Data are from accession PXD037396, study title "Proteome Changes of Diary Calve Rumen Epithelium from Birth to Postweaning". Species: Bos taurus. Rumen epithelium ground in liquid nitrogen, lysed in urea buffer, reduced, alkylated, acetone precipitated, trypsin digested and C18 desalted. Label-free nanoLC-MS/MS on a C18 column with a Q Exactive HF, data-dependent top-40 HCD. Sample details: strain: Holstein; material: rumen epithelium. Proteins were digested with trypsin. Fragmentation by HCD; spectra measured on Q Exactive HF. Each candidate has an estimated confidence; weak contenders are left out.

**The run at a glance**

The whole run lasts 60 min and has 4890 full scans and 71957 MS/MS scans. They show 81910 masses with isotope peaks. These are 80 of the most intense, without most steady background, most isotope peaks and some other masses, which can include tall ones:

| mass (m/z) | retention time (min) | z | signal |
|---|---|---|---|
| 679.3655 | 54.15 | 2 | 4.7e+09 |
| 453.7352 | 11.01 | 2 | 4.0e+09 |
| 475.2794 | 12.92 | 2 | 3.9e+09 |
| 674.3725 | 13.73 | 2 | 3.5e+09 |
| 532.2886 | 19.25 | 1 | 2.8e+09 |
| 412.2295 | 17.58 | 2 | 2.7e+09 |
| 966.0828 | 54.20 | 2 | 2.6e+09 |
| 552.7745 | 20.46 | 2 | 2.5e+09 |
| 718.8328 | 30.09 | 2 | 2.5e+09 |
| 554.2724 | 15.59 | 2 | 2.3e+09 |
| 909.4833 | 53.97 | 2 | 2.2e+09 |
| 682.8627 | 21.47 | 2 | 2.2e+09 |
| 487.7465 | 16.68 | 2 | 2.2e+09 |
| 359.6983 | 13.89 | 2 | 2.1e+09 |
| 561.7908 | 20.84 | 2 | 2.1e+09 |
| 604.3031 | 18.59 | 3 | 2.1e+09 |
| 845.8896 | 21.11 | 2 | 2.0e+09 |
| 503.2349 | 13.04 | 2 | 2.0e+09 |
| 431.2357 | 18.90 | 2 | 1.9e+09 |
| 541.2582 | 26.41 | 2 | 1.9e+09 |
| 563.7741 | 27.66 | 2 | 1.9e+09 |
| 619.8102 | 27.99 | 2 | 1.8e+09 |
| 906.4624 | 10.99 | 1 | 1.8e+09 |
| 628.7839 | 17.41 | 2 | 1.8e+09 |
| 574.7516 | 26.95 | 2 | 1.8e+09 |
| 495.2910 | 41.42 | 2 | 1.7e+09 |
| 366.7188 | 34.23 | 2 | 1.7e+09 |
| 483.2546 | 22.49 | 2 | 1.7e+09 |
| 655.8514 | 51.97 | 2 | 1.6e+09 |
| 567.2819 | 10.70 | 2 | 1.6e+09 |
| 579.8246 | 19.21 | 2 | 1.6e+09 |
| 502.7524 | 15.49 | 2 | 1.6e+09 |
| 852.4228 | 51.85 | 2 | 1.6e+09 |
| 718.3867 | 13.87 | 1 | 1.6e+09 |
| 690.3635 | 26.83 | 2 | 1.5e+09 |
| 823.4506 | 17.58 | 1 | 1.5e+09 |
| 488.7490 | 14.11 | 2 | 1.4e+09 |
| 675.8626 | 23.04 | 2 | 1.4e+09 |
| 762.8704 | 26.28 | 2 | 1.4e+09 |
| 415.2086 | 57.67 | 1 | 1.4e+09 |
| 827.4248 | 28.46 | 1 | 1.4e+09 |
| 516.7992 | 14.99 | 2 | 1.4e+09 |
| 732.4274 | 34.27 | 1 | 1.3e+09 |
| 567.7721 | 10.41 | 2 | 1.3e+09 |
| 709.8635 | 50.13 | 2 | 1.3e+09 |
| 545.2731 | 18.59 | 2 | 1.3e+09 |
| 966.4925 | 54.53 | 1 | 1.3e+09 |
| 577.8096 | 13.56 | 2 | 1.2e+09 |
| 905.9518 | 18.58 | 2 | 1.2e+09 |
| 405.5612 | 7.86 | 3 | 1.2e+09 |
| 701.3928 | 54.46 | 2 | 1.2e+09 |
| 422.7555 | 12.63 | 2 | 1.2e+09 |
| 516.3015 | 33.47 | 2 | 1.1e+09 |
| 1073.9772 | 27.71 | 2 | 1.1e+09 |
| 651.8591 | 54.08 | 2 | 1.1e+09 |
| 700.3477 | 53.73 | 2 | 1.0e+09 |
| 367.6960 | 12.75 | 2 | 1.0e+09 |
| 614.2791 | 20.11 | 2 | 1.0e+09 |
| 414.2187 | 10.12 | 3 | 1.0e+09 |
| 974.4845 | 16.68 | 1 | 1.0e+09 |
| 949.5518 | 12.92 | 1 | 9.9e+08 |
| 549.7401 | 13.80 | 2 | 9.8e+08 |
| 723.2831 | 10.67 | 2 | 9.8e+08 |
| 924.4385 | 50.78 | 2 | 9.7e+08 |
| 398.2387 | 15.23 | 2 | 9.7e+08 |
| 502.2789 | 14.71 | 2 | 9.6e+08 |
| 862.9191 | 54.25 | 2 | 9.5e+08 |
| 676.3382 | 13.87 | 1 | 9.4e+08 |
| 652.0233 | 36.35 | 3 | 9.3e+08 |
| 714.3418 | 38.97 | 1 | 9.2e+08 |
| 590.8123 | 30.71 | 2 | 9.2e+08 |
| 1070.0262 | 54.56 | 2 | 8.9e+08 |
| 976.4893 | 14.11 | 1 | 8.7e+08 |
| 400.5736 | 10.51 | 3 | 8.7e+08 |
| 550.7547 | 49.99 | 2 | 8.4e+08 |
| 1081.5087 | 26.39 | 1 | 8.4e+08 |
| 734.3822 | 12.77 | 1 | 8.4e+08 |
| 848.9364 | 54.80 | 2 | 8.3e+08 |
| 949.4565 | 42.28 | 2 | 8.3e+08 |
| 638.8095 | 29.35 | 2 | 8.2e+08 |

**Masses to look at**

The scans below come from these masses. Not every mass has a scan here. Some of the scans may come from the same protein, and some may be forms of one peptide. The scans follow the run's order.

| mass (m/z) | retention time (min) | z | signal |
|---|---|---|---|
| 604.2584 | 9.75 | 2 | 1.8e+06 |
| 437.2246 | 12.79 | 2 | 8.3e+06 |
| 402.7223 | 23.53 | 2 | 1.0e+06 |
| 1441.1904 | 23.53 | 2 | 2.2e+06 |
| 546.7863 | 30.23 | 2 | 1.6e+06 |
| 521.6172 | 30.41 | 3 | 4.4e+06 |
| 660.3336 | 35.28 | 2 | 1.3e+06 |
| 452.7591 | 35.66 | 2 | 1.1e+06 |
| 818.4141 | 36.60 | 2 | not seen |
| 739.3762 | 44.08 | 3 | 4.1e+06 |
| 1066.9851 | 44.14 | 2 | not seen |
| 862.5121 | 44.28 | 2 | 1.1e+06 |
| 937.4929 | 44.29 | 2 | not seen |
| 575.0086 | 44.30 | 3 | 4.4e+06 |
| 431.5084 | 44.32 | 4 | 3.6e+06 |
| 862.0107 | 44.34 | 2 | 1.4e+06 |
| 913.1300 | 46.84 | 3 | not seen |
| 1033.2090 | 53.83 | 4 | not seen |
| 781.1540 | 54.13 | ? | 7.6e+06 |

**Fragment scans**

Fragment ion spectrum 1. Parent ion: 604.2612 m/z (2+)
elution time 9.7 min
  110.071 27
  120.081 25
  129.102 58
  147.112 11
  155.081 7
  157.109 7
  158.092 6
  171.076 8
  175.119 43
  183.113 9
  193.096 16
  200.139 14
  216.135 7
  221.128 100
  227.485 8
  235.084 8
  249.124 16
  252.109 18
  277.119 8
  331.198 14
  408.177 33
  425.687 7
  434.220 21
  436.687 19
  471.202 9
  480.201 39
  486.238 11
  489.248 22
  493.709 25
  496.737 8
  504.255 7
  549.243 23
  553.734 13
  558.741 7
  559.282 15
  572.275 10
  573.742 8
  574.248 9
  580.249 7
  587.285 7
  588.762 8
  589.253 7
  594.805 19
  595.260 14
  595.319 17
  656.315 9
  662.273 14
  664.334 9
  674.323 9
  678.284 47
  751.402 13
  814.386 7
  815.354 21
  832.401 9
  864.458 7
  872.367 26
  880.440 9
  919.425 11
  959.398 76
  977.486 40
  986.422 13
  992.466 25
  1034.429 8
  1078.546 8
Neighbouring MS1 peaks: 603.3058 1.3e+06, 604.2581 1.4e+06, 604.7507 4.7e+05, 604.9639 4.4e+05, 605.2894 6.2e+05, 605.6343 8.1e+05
Ranked matches:
1. TFSGHEDC[Carbamidomethyl]VR [99%]
Peaks accounted for: {"a2": 221.13, "y8": 959.40, "y5": 678.28, "y1": 175.12, "y8^2": 480.20, "y6^2": 408.18, "imm H": 110.07, "y7": 872.37, "imm F": 120.08, "y4": 549.24, "y6": 815.35, "y3": 434.22, "y7^2": 436.69, "b2": 249.12, "parent-H2O^2": 595.26, "y9^2": 553.73, "y8-H2O^2": 471.20, "y1-H2O": 157.11, "y1-NH3": 158.09}

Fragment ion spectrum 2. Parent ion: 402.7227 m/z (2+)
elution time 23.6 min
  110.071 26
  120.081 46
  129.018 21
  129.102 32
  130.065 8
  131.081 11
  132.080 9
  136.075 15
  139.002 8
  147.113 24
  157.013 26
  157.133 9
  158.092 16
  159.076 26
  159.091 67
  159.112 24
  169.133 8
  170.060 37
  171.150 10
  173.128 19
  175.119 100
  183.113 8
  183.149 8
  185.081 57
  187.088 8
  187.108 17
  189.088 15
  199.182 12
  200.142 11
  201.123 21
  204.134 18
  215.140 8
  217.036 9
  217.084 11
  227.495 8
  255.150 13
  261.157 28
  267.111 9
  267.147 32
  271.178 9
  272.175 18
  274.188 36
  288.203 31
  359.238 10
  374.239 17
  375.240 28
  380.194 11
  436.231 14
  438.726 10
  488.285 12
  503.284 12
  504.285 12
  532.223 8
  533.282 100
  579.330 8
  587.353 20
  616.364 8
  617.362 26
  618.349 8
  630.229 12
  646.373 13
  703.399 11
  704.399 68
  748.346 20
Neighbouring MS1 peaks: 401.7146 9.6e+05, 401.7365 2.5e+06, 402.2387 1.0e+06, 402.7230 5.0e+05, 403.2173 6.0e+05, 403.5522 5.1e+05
Ranked matches:
1. ASINMLR [35%]
2. SALPFNR [15%]
3. something else [50%]
The evidence is split between these peptides.
Fragments explained for the leading candidate: {"y4": 533.28, "y1": 175.12, "y4^2": 267.15, "y2": 288.20, "b2": 159.08, "y1-NH3": 158.09, "y5": 646.37, "a2": 131.08, "y2-NH3": 271.18}

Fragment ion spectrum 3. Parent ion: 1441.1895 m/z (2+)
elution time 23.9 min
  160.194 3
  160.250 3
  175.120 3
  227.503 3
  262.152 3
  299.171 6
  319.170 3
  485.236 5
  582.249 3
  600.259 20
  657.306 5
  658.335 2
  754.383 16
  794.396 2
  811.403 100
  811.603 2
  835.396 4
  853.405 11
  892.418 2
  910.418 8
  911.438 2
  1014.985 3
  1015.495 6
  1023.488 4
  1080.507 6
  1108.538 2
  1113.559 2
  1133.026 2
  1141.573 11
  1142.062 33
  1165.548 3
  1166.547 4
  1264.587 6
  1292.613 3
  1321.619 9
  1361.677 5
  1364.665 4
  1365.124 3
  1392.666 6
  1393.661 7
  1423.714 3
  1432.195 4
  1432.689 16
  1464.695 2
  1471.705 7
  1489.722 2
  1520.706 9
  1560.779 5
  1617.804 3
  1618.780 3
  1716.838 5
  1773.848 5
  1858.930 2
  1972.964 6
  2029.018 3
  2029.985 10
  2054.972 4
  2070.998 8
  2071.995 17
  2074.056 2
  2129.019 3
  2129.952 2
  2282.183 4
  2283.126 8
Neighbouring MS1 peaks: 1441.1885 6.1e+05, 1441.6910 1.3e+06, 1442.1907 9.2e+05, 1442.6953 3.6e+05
Ranked matches: no confident match

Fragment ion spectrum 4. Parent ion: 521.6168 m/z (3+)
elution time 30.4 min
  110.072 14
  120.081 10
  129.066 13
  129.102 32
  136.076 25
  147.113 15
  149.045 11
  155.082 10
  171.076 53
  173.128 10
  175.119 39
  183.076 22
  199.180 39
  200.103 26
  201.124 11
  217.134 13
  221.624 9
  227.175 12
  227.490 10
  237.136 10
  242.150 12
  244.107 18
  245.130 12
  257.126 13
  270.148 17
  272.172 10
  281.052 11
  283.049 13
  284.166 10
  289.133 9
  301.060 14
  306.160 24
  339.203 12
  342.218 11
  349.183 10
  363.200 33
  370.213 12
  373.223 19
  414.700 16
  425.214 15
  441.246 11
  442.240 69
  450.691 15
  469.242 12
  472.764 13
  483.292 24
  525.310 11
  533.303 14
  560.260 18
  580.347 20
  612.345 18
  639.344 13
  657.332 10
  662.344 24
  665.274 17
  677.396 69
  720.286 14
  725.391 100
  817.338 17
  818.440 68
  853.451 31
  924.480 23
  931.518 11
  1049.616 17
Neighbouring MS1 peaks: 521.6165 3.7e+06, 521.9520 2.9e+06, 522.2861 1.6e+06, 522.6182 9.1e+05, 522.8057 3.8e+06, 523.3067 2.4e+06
Ranked matches:
1. AQGWAPFKPPPPAAK [90%]
Peaks accounted for: {"y7": 677.40, "y1-H2O": 129.10, "b2": 200.10, "y5": 483.29, "b2-NH3": 183.08, "y6": 580.35, "y10": 1049.62, "y1": 147.11, "b3": 257.13, "y7^2": 339.20, "y5^2": 242.15, "y2-NH3": 201.12, "y10^2": 525.31, "imm F": 120.08}

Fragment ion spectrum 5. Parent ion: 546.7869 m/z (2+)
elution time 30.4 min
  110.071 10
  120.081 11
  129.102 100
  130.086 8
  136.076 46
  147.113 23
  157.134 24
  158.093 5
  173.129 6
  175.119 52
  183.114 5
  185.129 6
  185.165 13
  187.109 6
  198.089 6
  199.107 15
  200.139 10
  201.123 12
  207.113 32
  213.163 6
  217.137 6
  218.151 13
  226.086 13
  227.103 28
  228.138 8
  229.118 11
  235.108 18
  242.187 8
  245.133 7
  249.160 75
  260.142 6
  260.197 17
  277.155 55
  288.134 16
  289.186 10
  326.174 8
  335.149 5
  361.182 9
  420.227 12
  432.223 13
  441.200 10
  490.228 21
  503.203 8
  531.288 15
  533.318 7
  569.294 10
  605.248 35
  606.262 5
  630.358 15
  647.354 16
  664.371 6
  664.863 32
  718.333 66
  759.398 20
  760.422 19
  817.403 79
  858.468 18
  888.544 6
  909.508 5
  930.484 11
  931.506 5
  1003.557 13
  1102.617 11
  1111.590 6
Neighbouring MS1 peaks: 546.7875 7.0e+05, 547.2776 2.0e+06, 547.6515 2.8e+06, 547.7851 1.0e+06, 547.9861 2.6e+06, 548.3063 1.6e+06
Ranked matches:
1. SFVEVVGAER [99%]
Peaks accounted for: {"y1": 175.12, "a2": 207.11, "y7": 759.40, "b2": 235.11, "y8": 858.47, "y6": 630.36, "y5": 531.29, "y4": 432.22, "imm F": 120.08, "y1-NH3": 158.09}
Another precursor seems to contribute: ALKPEVDKLNIMAAK (3+, m/z 547.65): y1 147.11, b2 185.13, y2 218.15, y3 289.19, y4 420.23, y6 647.35, y9 1003.56

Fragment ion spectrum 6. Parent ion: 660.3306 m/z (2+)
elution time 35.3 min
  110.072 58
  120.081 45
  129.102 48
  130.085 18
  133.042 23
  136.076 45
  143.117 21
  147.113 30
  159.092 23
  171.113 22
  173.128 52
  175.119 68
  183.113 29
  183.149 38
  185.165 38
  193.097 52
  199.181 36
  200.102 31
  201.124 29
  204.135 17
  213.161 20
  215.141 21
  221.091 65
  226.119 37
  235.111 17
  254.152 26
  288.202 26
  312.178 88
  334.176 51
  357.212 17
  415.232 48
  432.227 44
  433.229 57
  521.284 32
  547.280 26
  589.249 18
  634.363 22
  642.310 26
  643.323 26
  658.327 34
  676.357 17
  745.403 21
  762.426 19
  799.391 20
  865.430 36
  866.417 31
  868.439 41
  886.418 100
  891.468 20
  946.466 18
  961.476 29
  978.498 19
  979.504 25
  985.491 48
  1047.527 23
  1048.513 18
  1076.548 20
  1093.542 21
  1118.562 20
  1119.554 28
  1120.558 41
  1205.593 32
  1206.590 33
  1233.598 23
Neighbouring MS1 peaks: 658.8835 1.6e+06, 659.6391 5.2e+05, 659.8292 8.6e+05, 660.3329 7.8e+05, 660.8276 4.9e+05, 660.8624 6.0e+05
Ranked matches:
1. GYLVSC[Carbamidomethyl]LVDHR selected as M+1 [80%]
2. something else [20%]
Peaks accounted for: {"y7": 886.42, "y2": 312.18, "y1": 175.12, "b2": 221.09, "imm H": 110.07, "a2": 193.10, "b3": 334.18, "y8": 985.49, "b4-H2O": 415.23, "imm Y": 136.08, "imm C(cam)": 133.04, "y6": 799.39}

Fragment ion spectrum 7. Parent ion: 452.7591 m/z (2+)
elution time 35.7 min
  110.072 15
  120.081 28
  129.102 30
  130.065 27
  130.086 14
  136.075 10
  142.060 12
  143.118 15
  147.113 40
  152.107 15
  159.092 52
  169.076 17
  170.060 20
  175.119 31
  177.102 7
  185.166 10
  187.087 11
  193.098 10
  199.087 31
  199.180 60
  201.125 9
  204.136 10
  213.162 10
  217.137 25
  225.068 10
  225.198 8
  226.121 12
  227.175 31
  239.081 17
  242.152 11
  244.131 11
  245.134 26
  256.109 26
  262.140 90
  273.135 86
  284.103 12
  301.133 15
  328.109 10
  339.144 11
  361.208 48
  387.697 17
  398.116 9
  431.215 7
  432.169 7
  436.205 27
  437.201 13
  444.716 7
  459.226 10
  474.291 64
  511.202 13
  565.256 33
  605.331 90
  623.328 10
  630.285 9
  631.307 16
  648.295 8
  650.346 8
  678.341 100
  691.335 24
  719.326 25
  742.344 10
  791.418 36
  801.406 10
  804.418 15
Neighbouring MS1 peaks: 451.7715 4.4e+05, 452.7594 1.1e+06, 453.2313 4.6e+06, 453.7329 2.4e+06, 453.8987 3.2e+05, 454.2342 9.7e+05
Ranked matches:
1. IIIQMMR [99%]
Peaks accounted for: {"y5": 678.34, "a2": 199.18, "y6": 791.42, "y4": 565.26, "y1": 175.12, "b2": 227.18, "y3": 437.20}
Another precursor seems to contribute: NWMLVDK (2+, m/z 453.23): y1 147.11, y2 262.14, y3 361.21, b3 432.17, y4 474.29, y5 605.33

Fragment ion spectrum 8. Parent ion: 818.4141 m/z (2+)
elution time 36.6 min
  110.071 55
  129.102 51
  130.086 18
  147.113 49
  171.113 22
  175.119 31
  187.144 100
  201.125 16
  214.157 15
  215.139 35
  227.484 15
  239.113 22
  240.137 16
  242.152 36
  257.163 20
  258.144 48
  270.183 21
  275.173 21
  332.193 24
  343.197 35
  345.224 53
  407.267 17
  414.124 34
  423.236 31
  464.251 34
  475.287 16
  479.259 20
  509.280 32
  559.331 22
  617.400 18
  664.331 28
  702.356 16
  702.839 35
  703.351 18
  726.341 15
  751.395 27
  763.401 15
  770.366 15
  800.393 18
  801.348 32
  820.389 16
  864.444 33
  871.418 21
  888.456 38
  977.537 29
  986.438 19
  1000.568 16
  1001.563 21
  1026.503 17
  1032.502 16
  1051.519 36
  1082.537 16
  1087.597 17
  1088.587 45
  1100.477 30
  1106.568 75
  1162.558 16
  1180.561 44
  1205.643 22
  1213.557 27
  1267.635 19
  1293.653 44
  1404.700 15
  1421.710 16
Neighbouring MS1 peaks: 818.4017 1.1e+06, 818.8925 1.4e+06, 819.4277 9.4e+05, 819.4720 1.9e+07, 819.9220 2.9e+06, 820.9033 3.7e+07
Ranked matches:
1. TLQLEYHFETVQK [90%]
Peaks accounted for: {"a2": 187.14, "imm H": 110.07, "y1-H2O": 129.10, "y1": 147.11, "y2-NH3": 258.14, "y9": 1180.56, "y10": 1293.65, "y7": 888.46, "y8": 1051.52, "b3": 343.20, "y11-NH3^2": 702.84, "b2": 215.14, "y6": 751.40, "y2": 275.17, "y1-NH3": 130.09, "y9-H2O": 1162.56, "y11": 1421.71, "y4": 475.29, "y11-H2O^2": 702.36}
Another precursor seems to contribute: DDNSVELTVAEGPYK (2+, m/z 818.88): y4 464.25, y6 664.33, y7 763.40, y8 864.44, y10 1106.57, y11 1205.64

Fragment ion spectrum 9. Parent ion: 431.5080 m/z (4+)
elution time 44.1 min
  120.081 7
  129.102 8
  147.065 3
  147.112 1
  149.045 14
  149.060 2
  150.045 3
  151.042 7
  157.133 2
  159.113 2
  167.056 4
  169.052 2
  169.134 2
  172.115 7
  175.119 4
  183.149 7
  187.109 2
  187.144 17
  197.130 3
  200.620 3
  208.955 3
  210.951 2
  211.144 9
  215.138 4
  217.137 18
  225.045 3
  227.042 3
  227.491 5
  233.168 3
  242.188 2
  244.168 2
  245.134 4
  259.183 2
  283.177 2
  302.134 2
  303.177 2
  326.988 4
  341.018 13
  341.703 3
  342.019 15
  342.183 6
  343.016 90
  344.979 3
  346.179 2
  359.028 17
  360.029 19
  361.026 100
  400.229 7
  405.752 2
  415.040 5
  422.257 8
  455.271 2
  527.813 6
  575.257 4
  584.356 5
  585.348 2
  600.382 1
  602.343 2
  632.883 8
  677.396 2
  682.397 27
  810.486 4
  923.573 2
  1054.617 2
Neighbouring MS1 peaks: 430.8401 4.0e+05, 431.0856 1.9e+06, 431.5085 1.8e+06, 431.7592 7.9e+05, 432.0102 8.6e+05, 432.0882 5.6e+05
Ranked matches:
1. MLTLPLMLKPGKPAGR [99%]
Peaks accounted for: {"y7": 682.40, "a2": 217.14, "y12^2": 632.88, "y12^3": 422.26, "y4": 400.23, "y10^2": 527.81, "int. PLM": 342.18, "y11^2": 584.36, "b2": 245.13, "y8": 810.49, "y1": 175.12, "y7^2": 341.70, "y4^2": 200.62, "y6": 585.35, "int. LPLM": 455.27, "y9": 923.57, "int. KPG": 283.18, "b3": 346.18, "y3": 303.18, "y8^2": 405.75, "y10": 1054.62}

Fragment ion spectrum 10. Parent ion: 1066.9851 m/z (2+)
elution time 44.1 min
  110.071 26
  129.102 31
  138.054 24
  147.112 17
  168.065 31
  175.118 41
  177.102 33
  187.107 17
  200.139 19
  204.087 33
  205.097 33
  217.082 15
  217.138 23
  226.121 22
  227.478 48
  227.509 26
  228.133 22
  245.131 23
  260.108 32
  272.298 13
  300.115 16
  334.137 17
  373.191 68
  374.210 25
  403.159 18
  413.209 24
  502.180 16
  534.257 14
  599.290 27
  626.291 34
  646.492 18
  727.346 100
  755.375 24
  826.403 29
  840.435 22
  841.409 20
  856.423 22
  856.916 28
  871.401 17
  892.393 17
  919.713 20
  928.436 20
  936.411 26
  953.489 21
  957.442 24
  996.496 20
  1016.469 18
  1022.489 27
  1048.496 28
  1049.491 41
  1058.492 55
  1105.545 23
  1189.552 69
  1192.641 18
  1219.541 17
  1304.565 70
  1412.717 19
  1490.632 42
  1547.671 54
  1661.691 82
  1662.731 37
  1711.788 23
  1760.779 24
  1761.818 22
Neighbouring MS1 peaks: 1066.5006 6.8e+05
Ranked matches:
1. IMQVNGWDMTMVTHDQAR [99%]
Peaks accounted for: {"y6": 727.35, "y14": 1661.69, "y11": 1304.57, "y10": 1189.55, "b3": 373.19, "y9": 1058.49, "y13": 1547.67, "y12": 1490.63, "y1": 175.12, "y5": 626.29, "y7": 826.40, "imm H": 110.07, "y16-NH3^2": 936.41, "y3": 374.21, "y8": 957.44, "y15": 1760.78, "a2": 217.14, "b2": 245.13, "int. QV": 228.13, "int. QV-CO": 200.14}

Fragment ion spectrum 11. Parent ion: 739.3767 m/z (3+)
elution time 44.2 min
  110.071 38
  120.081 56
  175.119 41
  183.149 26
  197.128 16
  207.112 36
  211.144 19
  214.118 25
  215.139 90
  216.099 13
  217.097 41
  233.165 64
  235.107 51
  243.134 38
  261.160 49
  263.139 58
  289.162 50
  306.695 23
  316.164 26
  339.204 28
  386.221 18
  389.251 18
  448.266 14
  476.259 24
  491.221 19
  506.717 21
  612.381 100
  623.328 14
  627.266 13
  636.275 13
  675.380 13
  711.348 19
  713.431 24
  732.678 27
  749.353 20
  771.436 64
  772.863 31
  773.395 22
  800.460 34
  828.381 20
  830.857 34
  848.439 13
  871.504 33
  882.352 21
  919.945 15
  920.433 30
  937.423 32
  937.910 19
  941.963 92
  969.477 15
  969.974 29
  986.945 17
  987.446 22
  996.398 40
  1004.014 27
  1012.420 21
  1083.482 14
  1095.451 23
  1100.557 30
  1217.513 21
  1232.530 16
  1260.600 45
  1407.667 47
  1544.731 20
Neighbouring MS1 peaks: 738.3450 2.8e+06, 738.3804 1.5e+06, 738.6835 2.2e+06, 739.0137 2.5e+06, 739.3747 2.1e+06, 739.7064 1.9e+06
Ranked matches:
1. FSVPLQHFC[Carbamidomethyl]GGDASTPIQVR [90%]
Peaks accounted for: {"y5": 612.38, "y17^2": 941.96, "imm F": 120.08, "b2": 235.11, "y13": 1407.67, "y12": 1260.60, "b2-H2O": 217.10, "y1": 175.12, "imm H": 110.07, "a2": 207.11, "y7": 800.46, "y8": 871.50, "y14^2": 772.86, "int. PLQ": 339.20, "b3-H2O": 316.16, "int. PLQH": 476.26, "y6": 713.43, "y5^2": 306.70, "y15-NH3^2": 828.38, "y14": 1544.73, "int. PLQHF": 623.33}

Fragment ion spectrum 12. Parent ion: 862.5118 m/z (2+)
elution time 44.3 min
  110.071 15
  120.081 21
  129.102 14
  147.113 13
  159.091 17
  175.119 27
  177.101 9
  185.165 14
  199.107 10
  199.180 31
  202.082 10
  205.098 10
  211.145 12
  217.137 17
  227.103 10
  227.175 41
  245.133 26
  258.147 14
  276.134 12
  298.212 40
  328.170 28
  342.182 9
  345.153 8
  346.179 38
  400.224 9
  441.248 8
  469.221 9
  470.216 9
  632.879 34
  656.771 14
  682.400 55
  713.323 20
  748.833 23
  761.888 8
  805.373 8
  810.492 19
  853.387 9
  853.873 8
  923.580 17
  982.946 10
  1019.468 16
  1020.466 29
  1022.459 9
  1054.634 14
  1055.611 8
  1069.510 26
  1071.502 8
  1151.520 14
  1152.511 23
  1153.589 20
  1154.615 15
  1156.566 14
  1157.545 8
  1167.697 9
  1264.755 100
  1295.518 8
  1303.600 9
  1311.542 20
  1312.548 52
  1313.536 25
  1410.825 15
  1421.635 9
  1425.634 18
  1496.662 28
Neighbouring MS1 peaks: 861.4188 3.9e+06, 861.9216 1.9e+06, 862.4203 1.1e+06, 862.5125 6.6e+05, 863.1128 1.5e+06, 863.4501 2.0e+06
Ranked matches:
1. MLTLPLMLKPGKPAGR selected as M+1 [99%]
Peaks accounted for: {"y12": 1264.76, "y7": 682.40, "b3": 346.18, "y12^2": 632.88, "b3-H2O": 328.17, "y1": 175.12, "b2": 245.13, "y8": 810.49, "y9": 923.58, "a2": 217.14, "int. PLM": 342.18, "y11": 1167.70, "b4-H2O": 441.25}

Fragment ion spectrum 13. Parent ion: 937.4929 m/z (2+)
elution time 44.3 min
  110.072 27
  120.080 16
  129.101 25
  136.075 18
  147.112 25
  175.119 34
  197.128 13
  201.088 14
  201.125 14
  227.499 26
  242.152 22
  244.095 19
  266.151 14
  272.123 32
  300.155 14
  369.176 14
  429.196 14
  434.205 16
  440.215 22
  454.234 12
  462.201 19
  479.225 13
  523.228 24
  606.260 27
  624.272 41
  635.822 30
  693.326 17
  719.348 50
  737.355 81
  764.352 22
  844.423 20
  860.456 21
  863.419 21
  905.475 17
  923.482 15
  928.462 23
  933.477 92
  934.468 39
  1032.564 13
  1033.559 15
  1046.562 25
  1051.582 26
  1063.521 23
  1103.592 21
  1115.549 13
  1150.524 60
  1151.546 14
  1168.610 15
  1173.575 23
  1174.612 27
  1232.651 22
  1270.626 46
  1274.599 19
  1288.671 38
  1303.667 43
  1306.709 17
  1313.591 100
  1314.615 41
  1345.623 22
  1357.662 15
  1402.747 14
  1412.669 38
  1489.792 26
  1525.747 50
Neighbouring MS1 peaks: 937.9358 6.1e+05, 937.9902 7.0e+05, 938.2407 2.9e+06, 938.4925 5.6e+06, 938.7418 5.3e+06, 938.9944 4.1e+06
Ranked matches:
1. EAALSVAEAVADKTELEK [99%]
Peaks accounted for: {"y8": 933.48, "y12": 1303.67, "b3": 272.12, "y14": 1489.79, "y1": 147.11, "y1-H2O": 129.10, "y11": 1232.65, "y10": 1103.59, "y9 13C": 1033.56, "b10-H2O": 923.48, "y13": 1402.75, "b2": 201.09, "y9": 1032.56, "b5-H2O": 454.23}

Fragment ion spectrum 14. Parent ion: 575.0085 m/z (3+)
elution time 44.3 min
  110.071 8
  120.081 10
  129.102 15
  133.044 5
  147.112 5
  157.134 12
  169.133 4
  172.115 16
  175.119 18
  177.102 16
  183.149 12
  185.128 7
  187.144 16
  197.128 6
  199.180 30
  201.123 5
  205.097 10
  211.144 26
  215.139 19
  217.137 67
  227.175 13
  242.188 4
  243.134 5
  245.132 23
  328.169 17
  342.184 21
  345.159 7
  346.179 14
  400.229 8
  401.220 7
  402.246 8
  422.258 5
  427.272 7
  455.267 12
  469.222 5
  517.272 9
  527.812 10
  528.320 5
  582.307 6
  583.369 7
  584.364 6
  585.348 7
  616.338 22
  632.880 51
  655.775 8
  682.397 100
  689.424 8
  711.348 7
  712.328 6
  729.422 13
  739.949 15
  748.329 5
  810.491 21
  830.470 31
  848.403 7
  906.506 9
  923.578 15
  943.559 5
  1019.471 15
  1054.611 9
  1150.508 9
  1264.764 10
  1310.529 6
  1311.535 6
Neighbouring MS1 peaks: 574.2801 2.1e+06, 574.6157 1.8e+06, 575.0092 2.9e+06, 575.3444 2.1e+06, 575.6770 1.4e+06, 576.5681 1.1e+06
Same neutral mass as scan 9, at another charge and at about the same time. The peaks in common include that scan's y6, y7, y8, y9, y10, y10^2, y11^2 and y12^2.
Ranked matches:
1. MLTLPLMLKPGKPAGR [99%]
Peaks accounted for: {"y7": 682.40, "a2": 217.14, "y12^2": 632.88, "int. LP": 211.14, "b2": 245.13, "int. PLM": 342.18, "y8": 810.49, "int. LT": 215.14, "y1": 175.12, "b3-H2O": 328.17, "int. LT-CO": 187.14, "y9": 923.58, "y14^2": 739.95, "b3": 346.18, "int. LP-CO": 183.15, "int. LPLM": 455.27, "y12": 1264.76, "y10^2": 527.81, "y10": 1054.61, "y13^2": 689.42, "y4": 400.23, "y6": 585.35, "y11^2": 584.36, "int. LT-H2O": 197.13, "y5": 528.32, "int. LK": 242.19}
Another precursor seems to contribute: ILALC[Carbamidomethyl]MGNHELYMR (3+, m/z 574.28): b2 227.18, y3 469.22, y4 582.31, y5 711.35, y6 848.40, y8 1019.47, y9 1150.51

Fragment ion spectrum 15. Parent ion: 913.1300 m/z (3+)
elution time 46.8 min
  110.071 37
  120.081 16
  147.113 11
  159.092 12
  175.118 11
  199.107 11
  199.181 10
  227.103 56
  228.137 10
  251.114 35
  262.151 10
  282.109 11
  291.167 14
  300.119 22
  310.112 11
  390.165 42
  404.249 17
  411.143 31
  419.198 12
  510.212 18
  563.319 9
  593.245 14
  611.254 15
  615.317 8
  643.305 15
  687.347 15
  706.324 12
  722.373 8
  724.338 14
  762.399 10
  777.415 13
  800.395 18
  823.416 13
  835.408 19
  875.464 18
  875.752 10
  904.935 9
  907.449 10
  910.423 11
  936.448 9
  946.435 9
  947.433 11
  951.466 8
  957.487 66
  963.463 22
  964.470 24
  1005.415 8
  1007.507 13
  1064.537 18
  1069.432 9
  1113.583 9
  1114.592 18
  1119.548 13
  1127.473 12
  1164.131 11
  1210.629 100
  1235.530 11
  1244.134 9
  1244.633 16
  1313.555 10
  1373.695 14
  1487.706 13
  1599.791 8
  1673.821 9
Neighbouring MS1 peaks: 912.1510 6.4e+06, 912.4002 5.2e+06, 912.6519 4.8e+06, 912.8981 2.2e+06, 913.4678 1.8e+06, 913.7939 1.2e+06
Ranked matches:
1. [Acetyl]-AHC[Carbamidomethyl]VTLVQLSVSC[Carbamidomethyl]DHLIDKDIGSK [99%]
Peaks accounted for: {"imm H": 110.07, "b2": 251.11, "b3": 411.14, "b9": 1064.54, "b4": 510.21, "y20^2": 1114.59, "y4": 404.25, "y22^2 13C": 1244.63, "b5": 611.25, "b5-H2O": 593.25, "y3": 291.17, "b6": 724.34, "y18^2": 1007.51, "b7": 823.42, "y13": 1487.71, "b6-H2O": 706.32, "y21^2": 1164.13, "y1": 147.11, "parent-NH3^3": 907.45, "y7": 762.40, "y10^2": 563.32, "y22^2": 1244.13, "y15": 1673.82, "b8": 951.47}

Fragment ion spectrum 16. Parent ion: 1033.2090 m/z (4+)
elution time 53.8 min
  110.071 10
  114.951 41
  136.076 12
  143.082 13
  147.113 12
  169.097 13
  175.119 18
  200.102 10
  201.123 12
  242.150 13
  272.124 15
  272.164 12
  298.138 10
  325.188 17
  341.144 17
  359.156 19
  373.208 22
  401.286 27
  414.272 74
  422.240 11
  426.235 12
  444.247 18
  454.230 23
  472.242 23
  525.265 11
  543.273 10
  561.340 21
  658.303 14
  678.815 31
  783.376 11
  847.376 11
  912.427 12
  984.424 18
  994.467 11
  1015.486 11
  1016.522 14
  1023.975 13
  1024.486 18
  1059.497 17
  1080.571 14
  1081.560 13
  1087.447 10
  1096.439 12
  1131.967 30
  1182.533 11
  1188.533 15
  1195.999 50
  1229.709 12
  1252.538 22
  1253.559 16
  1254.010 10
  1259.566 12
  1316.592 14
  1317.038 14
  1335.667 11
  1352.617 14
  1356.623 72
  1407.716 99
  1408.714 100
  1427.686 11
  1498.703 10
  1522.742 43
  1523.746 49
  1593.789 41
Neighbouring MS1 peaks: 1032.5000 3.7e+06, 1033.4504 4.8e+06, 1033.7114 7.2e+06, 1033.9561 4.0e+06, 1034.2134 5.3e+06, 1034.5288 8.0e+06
Ranked matches:
1. C[Pyro-carbamidomethyl]SDYDSDGSHDLIGTFHTSLAQLQAAPAEFEC[Carbamidomethyl]IHPEK [30%]
2. something else [70%]
Peaks accounted for: {"y11": 1356.62, "b22^2": 1196.00, "y11^2": 678.82, "b21^2": 1131.97, "b23^2": 1252.54, "y3": 373.21, "y8": 1059.50, "y9": 1188.53, "y10": 1259.57, "imm Y": 136.08, "y7": 912.43, "b20^2": 1096.44, "y1": 147.11, "y12": 1427.69, "y6": 783.38, "int. PAE": 298.14, "imm H": 110.07, "y13": 1498.70, "b20-H2O^2": 1087.45}

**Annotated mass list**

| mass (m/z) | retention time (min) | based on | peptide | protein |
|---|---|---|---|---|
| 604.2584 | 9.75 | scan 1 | TFSGHEDC[Carbamidomethyl]VR | PLAA |
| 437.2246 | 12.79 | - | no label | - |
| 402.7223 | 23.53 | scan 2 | ASINMLR (only a guess) | RPL7, if the peptide is right |
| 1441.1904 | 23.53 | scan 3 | no label | - |
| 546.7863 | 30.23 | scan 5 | SFVEVVGAER | NUP160 |
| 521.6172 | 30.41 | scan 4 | AQGWAPFKPPPPAAK | CPNE1 |
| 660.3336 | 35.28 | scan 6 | GYLVSC[Carbamidomethyl]LVDHR selected as M+1 (uncertain) | GLG1, if the peptide is right |
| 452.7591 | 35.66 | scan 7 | IIIQMMR | DGKA |
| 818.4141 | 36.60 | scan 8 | TLQLEYHFETVQK | CPNE1 |
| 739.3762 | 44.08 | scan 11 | FSVPLQHFC[Carbamidomethyl]GGDASTPIQVR | CPNE1 |
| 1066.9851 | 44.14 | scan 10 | IMQVNGWDMTMVTHDQAR | TAX1BP3 |
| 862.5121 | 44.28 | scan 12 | MLTLPLMLKPGKPAGR selected as M+1 | CPNE1 |
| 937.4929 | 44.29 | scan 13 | EAALSVAEAVADKTELEK | RANGAP1 |
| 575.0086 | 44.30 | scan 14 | MLTLPLMLKPGKPAGR | CPNE1 |
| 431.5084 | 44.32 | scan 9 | MLTLPLMLKPGKPAGR | CPNE1 |
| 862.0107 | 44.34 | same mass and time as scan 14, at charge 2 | MLTLPLMLKPGKPAGR | CPNE1 |
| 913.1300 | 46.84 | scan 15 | [Acetyl]-AHC[Carbamidomethyl]VTLVQLSVSC[Carbamidomethyl]DHLIDKDIGSK | CPNE1 |
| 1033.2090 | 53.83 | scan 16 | C[Pyro-carbamidomethyl]SDYDSDGSHDLIGTFHTSLAQLQAAPAEFEC[Carbamidomethyl]IHPEK (only a guess) | CPNE1, if the peptide is right |
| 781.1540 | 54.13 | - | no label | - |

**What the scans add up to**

- Scans 4, 8, 9, 11, 12, 14 and 15: 5 peptides of Copine-1 (CPNE1, Q08DB4). These scans cover residues 2-25, 61-73, 109-124, 192-211 and 515-529 of its 537 residues. Scan 16 may belong here too.